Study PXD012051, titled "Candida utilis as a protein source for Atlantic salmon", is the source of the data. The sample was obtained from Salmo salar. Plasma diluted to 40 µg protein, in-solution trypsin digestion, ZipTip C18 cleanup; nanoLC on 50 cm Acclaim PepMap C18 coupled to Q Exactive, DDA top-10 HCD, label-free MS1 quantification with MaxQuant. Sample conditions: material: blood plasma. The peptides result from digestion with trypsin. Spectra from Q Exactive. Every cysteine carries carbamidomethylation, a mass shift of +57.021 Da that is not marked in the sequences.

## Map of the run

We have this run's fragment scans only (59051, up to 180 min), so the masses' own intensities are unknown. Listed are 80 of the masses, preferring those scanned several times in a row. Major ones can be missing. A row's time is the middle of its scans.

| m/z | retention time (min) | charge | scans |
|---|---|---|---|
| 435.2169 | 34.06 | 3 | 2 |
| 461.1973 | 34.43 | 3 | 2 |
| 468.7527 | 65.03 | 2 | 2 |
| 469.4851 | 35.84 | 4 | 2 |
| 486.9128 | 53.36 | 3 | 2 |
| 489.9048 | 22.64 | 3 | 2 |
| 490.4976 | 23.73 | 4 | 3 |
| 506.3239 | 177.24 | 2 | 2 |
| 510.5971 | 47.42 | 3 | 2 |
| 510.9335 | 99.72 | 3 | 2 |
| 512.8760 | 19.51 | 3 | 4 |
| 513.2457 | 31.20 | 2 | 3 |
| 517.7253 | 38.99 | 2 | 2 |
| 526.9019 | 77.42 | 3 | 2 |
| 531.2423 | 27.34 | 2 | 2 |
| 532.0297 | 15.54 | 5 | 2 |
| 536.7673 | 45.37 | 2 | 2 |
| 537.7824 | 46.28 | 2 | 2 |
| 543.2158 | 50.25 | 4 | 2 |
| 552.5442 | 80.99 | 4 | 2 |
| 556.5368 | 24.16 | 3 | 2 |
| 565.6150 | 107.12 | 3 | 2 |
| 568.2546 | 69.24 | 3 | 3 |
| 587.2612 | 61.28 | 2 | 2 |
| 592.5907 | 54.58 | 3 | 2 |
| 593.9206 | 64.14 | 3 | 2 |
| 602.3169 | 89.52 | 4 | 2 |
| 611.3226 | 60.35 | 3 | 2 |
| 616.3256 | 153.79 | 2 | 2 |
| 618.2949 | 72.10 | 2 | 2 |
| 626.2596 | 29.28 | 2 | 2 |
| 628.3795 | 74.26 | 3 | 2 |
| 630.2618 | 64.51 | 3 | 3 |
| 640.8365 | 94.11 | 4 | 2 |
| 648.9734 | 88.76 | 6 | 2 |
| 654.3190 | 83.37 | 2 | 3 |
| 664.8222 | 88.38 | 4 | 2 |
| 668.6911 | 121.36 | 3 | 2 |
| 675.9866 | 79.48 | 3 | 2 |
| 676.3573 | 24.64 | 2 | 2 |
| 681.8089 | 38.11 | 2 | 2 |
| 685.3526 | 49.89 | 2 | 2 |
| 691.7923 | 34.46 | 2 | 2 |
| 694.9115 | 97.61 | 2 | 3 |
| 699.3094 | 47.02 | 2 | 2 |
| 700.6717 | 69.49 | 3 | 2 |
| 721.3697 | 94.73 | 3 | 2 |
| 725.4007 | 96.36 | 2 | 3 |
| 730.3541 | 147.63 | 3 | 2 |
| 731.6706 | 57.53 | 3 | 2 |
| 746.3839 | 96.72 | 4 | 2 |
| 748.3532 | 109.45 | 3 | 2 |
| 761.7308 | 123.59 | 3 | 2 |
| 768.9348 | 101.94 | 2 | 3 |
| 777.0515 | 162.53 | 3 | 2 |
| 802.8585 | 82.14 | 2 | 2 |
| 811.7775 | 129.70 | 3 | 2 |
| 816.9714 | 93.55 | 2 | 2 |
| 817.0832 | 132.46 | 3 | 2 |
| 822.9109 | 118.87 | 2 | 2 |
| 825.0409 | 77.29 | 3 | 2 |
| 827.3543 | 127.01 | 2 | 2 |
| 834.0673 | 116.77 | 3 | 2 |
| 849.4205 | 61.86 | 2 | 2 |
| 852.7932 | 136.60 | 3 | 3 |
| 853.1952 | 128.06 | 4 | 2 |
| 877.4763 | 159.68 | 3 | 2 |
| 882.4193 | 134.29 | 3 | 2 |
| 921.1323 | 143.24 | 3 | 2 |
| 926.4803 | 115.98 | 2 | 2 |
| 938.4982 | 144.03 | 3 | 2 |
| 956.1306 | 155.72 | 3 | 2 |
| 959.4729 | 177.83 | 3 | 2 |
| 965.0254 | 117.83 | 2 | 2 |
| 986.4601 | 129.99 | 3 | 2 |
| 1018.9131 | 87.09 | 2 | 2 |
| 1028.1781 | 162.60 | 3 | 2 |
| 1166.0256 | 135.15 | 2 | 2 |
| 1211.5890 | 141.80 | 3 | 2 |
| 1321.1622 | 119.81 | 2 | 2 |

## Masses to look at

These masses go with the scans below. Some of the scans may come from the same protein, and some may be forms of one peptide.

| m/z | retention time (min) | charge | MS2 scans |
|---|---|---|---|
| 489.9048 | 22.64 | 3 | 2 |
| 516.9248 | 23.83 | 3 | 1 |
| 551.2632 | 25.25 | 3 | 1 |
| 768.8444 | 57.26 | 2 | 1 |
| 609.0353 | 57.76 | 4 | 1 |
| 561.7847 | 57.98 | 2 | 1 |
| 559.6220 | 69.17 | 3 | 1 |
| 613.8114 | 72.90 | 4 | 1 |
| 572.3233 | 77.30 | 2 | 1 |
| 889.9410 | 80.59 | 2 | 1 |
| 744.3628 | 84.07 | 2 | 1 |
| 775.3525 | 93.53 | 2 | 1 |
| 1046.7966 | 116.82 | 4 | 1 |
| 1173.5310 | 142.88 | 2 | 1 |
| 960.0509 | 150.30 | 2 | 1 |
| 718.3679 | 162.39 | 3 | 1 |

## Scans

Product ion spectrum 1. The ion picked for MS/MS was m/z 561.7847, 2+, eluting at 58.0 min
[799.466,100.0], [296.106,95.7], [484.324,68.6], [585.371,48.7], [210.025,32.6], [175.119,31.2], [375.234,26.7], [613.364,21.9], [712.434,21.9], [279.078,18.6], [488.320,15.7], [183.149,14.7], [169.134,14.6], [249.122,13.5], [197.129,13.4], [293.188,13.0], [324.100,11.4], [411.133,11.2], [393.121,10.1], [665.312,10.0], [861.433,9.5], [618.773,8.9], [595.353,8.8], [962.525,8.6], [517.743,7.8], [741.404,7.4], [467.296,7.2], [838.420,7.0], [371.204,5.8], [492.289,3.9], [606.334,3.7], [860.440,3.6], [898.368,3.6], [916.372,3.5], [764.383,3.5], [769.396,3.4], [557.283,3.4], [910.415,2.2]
Putative peptide: CYSVEPVLR
Confidence: very strong
Competing matches: -
From: Vitellogenin (LOC100136426, A0A1S3P927)
Matched peaks:
  175.119 y1
  484.324 y4
  613.364 y5
  712.434 y6
  799.466 y7
  962.525 y8
  324.100 b2
  411.133 b3
  467.296 y4-NH3
  595.353 y5-H2O
  393.121 b3-H2O
  296.106 a2
  169.134 int(PV-CO)
  197.129 int(PV)

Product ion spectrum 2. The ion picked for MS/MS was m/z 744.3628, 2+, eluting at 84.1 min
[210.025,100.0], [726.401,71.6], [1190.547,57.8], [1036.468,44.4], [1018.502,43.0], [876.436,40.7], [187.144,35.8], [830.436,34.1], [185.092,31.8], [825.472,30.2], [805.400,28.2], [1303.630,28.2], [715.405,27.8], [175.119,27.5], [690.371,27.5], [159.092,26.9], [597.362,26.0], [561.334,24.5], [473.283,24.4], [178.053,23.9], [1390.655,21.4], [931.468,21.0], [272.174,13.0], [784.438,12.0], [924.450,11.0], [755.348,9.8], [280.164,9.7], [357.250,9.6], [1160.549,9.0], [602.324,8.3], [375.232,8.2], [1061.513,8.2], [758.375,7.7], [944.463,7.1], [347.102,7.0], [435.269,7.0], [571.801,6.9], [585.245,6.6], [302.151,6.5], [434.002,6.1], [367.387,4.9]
Putative peptide: PSLGDGMDLEGLQR
Confidence: very strong
Competing matches: -
From: Beta-2-glycoprotein 1 (LOC106564885, A0A1S3L7B6)
Matched peaks:
  175.119 y1
  473.283 y4
  602.324 y5
  715.405 y6
  830.436 y7
  1018.502 y9
  1190.547 y11
  1303.630 y12
  1390.655 y13
  185.092 b2
  280.164 b3-H2O

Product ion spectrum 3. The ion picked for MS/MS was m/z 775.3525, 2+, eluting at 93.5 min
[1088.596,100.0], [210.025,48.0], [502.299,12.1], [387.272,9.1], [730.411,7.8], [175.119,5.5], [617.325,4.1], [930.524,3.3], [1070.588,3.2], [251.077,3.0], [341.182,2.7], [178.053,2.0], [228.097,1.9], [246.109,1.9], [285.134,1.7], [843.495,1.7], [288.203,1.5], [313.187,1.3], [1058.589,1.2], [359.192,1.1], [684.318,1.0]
Putative peptide: unidentified

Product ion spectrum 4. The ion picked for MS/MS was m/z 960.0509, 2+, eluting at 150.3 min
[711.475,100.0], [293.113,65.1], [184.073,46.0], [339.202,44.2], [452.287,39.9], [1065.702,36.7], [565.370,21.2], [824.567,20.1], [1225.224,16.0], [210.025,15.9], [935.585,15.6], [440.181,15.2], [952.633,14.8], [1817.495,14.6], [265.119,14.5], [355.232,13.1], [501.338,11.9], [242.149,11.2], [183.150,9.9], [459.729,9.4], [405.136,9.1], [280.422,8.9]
Putative peptide: YEFATEILQIPIQLLK
Confidence: strong
Competing matches: -
From: Vitellogenin (LOC100136426, A0A1S3P927)
Matched peaks:
  501.338 y4
  711.475 y6
  1065.702 y9
  293.113 b2
  440.181 b3
  935.585 y8-NH3
  265.119 a2
  242.149 int(LQ)
  339.202 int(QIP)
  355.232 int(ILQ)
  452.287 int(LQIP)
  565.370 int(PIQLL)

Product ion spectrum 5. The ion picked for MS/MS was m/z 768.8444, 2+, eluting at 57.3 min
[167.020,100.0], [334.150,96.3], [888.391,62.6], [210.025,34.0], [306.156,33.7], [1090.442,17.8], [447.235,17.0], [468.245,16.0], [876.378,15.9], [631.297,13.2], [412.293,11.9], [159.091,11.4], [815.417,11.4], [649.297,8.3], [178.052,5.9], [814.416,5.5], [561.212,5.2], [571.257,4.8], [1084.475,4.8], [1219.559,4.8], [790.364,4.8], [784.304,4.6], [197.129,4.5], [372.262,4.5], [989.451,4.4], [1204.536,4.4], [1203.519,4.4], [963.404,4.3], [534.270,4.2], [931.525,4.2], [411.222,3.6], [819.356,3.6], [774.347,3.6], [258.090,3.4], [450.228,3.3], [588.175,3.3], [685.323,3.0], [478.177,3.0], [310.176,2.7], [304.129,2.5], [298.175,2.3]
Putative peptide: VN[-17.0265]HISDPCYGTYK
Confidence: moderate
Competing matches: -
From: L-rhamnose-binding lectin CSL1 isoform X1 (LOC106608489, A0A1S3SC33), if the peptide is right
Matched peaks:
  310.176 y2
  411.222 y3
  468.245 y4
  631.297 y5
  888.391 y7
  1090.442 y9
  1203.519 y10
  334.150 b3
  447.235 b4
  534.270 b5
  649.297 b6
  450.228 y4-H2O
  306.156 a3
  258.090 int(PC)
  478.177 int(PCYG)

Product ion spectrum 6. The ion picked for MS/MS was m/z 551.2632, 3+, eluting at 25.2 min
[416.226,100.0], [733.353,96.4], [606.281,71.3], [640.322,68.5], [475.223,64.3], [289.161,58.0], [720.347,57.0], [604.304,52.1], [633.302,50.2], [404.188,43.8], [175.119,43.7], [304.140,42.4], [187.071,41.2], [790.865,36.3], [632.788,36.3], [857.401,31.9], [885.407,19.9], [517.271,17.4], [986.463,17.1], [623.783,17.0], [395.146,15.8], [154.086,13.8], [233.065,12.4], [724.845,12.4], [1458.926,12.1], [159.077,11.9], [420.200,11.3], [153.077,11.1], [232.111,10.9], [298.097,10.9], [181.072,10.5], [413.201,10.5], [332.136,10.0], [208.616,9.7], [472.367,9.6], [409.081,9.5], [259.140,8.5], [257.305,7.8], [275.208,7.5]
Putative peptide: ADGEVRQEYSTPSGR
Confidence: very strong
Competing matches: -
From: Vitellogenin (LOC100136426, A0A1S3P927)
Matched peaks:
  175.119 y1
  416.226 y4
  208.616 y4++
  517.271 y5
  259.140 y5++
  604.304 y6
  640.322 y11++
  733.353 y13++
  790.865 y14++
  187.071 b2
  885.407 b8
  724.845 y13-NH3++
  159.077 a2

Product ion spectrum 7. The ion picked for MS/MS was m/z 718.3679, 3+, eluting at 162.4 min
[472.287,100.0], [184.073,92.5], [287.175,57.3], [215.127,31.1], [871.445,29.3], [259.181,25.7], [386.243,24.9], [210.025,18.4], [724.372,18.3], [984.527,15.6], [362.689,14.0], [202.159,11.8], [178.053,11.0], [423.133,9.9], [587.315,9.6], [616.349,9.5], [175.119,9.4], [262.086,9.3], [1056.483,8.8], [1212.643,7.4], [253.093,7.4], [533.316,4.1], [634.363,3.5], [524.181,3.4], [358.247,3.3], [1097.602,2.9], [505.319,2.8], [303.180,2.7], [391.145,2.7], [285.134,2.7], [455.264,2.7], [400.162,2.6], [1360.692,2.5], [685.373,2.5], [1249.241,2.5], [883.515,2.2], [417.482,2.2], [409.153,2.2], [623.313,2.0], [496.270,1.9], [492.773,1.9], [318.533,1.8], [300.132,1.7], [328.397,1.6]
Putative peptide: LSDLTGHIFEVESESFALR as its M+3 isotope
Confidence: weak
Competing matches: -
From: Dynein axonemal heavy chain 5 (dnah5l, A0A1S3QA02), if the peptide is right
Matched peaks:
  175.119 y1
  587.315 b6
  724.372 b7
  362.689 b7++
  984.527 b9
  492.773 b9++
  1212.643 b11

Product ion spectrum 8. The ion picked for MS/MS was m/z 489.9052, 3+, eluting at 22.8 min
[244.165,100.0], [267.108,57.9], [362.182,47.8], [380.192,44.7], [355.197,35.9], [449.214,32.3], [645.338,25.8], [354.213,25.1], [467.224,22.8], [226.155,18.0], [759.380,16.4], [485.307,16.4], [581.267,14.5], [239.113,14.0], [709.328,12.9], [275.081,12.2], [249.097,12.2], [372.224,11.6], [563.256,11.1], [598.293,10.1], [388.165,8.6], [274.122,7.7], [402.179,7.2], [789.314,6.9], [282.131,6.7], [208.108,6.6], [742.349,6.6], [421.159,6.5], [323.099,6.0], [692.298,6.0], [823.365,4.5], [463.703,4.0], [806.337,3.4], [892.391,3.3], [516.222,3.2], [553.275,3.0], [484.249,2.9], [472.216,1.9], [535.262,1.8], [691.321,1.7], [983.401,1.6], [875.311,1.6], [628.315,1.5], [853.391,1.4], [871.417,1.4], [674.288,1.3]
Putative peptide: HELSNQNCLQPK
Confidence: very strong
Competing matches: -
From: L-rhamnose-binding lectin CSL1 isoform X1 (LOC106608489, A0A1S3SC33)
Matched peaks:
  244.165 y2
  372.224 y3
  485.307 y4
  645.338 y5
  759.380 y6
  267.108 b2
  380.192 b3
  467.224 b4
  581.267 b5
  709.328 b6
  823.365 b7
  983.401 b8
  226.155 y2-H2O
  354.213 y3-H2O
  355.197 y3-NH3
  628.315 y5-NH3
  742.349 y6-NH3
  249.097 b2-H2O
  362.182 b3-H2O
  449.214 b4-H2O
  563.256 b5-H2O
  282.131 b5-H2O++
  691.321 b6-H2O
  692.298 b6-NH3
  806.337 b7-NH3
  239.113 a2
  553.275 a5
  274.122 int(CL)
  275.081 int(NC)
  388.165 int(NCL)
  402.179 int(CLQ)
  516.222 int(QNCL)

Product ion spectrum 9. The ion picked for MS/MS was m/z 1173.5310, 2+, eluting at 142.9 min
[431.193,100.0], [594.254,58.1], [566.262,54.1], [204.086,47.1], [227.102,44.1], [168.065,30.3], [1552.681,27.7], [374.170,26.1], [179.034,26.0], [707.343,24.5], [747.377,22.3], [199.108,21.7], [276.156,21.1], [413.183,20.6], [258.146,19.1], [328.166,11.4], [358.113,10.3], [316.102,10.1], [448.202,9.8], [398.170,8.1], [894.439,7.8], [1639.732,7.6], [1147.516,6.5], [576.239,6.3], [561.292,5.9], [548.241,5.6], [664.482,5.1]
Putative peptide: no confident match

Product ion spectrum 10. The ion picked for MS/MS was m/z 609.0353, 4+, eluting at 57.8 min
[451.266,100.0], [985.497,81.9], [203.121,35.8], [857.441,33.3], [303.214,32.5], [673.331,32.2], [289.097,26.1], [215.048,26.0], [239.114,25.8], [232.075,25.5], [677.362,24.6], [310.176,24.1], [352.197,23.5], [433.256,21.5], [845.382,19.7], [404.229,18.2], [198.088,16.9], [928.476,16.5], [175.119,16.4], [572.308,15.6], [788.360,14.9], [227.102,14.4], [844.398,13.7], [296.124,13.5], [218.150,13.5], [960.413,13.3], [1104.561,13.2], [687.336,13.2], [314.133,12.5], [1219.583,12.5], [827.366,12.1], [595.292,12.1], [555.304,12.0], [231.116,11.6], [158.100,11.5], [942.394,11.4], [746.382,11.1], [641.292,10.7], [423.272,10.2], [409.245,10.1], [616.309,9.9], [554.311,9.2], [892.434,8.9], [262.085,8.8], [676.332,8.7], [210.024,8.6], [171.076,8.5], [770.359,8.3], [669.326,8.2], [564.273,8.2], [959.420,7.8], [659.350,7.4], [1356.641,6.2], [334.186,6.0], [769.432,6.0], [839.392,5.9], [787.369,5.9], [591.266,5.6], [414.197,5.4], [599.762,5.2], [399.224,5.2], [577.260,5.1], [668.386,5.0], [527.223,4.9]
Putative peptide: MVTCSAPTDIHN[+0.9840]GFMTIHDKR as its M+1 isotope
Confidence: strong
Competing matches: -
From: Beta-2-glycoprotein 1 (LOC106564885, A0A1S3L7B6)
Matched peaks:
  175.119 y1
  303.214 y2
  555.304 y4
  668.386 y5
  769.432 y6
  1104.561 y9
  1219.583 y10
  1356.641 y11
  231.116 b2
  203.121 a2

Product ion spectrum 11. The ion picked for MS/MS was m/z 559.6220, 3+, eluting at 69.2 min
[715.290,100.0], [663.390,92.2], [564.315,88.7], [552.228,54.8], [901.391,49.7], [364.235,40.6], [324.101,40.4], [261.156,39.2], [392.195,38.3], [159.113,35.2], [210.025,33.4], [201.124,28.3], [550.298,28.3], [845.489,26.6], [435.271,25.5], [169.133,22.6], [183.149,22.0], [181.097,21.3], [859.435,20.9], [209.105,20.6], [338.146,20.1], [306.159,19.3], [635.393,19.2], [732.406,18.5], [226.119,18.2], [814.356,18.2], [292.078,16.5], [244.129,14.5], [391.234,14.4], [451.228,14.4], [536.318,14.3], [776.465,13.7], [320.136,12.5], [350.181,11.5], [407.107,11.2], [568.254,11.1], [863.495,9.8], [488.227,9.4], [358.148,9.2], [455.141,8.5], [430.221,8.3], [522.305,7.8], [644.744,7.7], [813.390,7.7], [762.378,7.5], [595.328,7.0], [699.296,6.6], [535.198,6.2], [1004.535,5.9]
Putative peptide: ILHAEVISVYCMNK
Confidence: very strong
Competing matches: -
From: Beta-2-glycoprotein 1 (LOC106564885, A0A1S3L7B6)
Matched peaks:
  261.156 y2
  392.195 y3
  552.228 y4
  715.290 y5
  358.148 y5++
  814.356 y6
  901.391 y7
  364.235 b3
  435.271 b4
  564.315 b5
  776.465 b7
  863.495 b8
  244.129 y2-NH3
  535.198 y4-NH3
  845.489 b8-H2O
  536.318 a5
  201.124 int(IS)
  209.105 int(HA)
  292.078 int(CM)
  320.136 int(HAE-H2O)
  324.101 int(YC)
  338.146 int(HAE)
  451.228 int(LHAE)
  455.141 int(YCM)

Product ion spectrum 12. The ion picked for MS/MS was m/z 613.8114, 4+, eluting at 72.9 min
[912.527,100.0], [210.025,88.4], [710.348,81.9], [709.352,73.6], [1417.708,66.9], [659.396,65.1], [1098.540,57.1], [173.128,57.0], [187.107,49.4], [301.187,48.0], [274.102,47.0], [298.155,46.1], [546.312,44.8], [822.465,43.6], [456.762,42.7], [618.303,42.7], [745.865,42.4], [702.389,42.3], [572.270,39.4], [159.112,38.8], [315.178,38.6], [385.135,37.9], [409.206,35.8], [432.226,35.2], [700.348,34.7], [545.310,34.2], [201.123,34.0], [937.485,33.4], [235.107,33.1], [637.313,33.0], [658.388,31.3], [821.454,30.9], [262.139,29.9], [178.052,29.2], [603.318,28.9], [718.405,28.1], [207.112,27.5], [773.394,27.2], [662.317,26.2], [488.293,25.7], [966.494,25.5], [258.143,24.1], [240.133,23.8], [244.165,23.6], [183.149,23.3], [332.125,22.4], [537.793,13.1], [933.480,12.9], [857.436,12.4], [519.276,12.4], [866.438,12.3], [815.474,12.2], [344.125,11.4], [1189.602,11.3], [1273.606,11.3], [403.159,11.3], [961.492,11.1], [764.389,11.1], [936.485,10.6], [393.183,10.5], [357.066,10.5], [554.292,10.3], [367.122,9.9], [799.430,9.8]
Putative peptide: QKGEGVSLYAPSHGLQEVYFDK
Confidence: strong
Competing matches: VSADFSIWKPMDINEAKDKEK as its M+1 isotope - very weak
From: Vitellogenin (LOC100136426, A0A1S3P927)
Matched peaks under the best match:
  262.139 y2
  409.206 y3
  572.270 y4
  1098.540 y9
  618.303 y10++
  710.348 y12++
  745.865 y13++
  799.430 b8
  240.133 b2-NH3
Another precursor seems to contribute: EGTDYLIMGPK, charge 2, m/z 612.30; its peaks: y2 244.165, y3 301.187, y4 432.226, y5 545.310, y7 821.454, y8 936.485

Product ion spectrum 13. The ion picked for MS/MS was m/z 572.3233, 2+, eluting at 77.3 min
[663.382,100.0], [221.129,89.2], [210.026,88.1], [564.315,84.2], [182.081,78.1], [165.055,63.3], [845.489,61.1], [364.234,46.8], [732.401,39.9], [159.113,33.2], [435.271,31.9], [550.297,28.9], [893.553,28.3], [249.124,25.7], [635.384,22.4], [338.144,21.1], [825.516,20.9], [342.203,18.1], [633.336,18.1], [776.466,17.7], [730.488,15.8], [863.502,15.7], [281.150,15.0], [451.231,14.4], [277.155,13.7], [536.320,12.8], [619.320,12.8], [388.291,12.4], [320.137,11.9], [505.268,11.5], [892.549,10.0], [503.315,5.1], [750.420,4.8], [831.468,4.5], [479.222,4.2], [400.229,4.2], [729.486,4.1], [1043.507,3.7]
Against scan 11, this peptide measures about 533.21 Da lighter. The peaks in common include that scan's b3, b4, b5, b7 and b8. Moved by the same mass: that scan's y5 to 182.081 (y1 here), y6 to 281.150 (y2 here).
Putative peptide: ILHAEVISVY
Confidence: very strong
Competing matches: -
From: Beta-2-glycoprotein 1 (LOC106564885, A0A1S3L7B6)
Matched peaks:
  182.081 y1
  281.150 y2
  364.234 b3
  435.271 b4
  564.315 b5
  663.382 b6
  776.466 b7
  863.502 b8
  845.489 b8-H2O
  536.320 a5
  635.384 a6
  320.137 int(HAE-H2O)
  338.144 int(HAE)
  342.203 int(EVI)
  451.231 int(LHAE)

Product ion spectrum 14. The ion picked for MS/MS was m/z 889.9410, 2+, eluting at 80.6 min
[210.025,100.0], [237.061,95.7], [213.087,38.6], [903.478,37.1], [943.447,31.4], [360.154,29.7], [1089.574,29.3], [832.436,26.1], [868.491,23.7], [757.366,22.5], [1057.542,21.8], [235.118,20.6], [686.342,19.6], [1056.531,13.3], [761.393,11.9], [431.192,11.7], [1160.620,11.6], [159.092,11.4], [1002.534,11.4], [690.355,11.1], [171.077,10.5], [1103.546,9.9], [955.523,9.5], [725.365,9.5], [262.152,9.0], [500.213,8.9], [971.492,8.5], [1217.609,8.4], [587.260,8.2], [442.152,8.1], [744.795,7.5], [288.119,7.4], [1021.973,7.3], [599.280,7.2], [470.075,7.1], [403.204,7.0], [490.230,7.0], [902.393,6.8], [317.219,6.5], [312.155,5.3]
Putative peptide: STAPDFASVAAACNVAVK
Confidence: strong
Competing matches: -
From: Vitellogenin (LOC100136426, A0A1S3P927)
Matched peaks:
  317.219 y3
  690.355 y6
  761.393 y7
  832.436 y8
  903.478 y9
  1002.534 y10
  1089.574 y11
  1160.620 y12
  171.077 b2-H2O
  360.154 int(PDF)
  431.192 int(APDF)

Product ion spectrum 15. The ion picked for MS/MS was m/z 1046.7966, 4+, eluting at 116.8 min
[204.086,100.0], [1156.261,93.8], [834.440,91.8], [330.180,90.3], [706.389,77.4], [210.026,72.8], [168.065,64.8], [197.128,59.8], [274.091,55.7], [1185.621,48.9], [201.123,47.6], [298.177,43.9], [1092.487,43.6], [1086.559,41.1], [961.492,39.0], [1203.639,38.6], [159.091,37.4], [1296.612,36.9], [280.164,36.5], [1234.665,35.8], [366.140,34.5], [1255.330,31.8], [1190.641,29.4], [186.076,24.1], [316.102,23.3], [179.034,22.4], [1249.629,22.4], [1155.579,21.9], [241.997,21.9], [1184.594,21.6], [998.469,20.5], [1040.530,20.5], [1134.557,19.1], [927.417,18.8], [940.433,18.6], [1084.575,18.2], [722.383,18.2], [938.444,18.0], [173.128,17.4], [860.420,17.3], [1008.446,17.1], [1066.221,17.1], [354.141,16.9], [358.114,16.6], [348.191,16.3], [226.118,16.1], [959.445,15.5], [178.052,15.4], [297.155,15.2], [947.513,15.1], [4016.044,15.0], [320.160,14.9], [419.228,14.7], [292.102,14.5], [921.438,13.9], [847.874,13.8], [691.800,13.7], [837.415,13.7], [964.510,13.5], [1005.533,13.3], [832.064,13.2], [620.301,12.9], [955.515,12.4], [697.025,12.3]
Putative peptide: no peptide assigned

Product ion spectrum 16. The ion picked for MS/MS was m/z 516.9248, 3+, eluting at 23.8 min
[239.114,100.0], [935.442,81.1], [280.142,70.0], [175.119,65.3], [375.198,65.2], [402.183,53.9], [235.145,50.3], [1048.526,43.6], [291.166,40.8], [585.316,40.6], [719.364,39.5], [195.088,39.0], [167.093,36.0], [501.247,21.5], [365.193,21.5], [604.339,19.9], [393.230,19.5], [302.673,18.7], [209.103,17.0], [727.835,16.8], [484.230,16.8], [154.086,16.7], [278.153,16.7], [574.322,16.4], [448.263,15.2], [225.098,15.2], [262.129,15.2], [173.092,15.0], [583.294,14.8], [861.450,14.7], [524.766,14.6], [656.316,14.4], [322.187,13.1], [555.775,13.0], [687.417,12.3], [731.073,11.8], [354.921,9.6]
Putative peptide: THYVISEDTKAER
Confidence: very strong
Competing matches: -
From: Vitellogenin (LOC100136426, A0A1S3P927)
Matched peaks:
  175.119 y1
  375.198 y3
  604.339 y5
  302.673 y5++
  719.364 y6
  935.442 y8
  1048.526 y9
  524.766 y9++
  239.114 b2
  501.247 b4

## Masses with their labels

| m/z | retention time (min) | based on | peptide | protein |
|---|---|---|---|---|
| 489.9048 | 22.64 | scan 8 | HELSNQNCLQPK | L-rhamnose-binding lectin CSL1 isoform X1 (A0A1S3SC33) |
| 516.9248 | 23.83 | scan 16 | THYVISEDTKAER | Vitellogenin (A0A1S3P927) |
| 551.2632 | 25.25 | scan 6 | ADGEVRQEYSTPSGR | Vitellogenin (A0A1S3P927) |
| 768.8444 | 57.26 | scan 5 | VN[-17.0265]HISDPCYGTYK (uncertain) | L-rhamnose-binding lectin CSL1 isoform X1 (A0A1S3SC33), if the peptide is right |
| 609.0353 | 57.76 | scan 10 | MVTCSAPTDIHN[+0.9840]GFMTIHDKR as its M+1 isotope | Beta-2-glycoprotein 1 (A0A1S3L7B6) |
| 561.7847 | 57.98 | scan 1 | CYSVEPVLR | Vitellogenin (A0A1S3P927) |
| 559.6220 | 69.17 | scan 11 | ILHAEVISVYCMNK | Beta-2-glycoprotein 1 (A0A1S3L7B6) |
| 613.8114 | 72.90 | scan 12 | QKGEGVSLYAPSHGLQEVYFDK | Vitellogenin (A0A1S3P927) |
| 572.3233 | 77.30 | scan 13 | ILHAEVISVY | Beta-2-glycoprotein 1 (A0A1S3L7B6) |
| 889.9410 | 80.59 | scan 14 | STAPDFASVAAACNVAVK | Vitellogenin (A0A1S3P927) |
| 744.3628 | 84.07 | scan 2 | PSLGDGMDLEGLQR | Beta-2-glycoprotein 1 (A0A1S3L7B6) |
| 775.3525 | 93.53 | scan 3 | unlabelled | - |
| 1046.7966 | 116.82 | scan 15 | unlabelled | - |
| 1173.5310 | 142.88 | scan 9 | unlabelled | - |
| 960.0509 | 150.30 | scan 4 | YEFATEILQIPIQLLK | Vitellogenin (A0A1S3P927) |
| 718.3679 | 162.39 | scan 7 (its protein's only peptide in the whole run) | LSDLTGHIFEVESESFALR as its M+3 isotope (only a guess) | dnah5l, if the peptide is right (rests on one peptide) |

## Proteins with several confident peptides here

- Scans 1, 4, 6, 12, 14 and 16: 6 peptides of Vitellogenin (LOC100136426, A0A1S3P927). These scans cover residues 164-176, 287-302, 597-614, 1488-1509, 1531-1545 and 1592-1600 of its 1659 residues.
- Scans 2, 10, 11 and 13: 4 peptides of Beta-2-glycoprotein 1 (LOC106564885, A0A1S3L7B6). These scans cover residues 28-41, 204-224 and 292-305 of its 351 residues.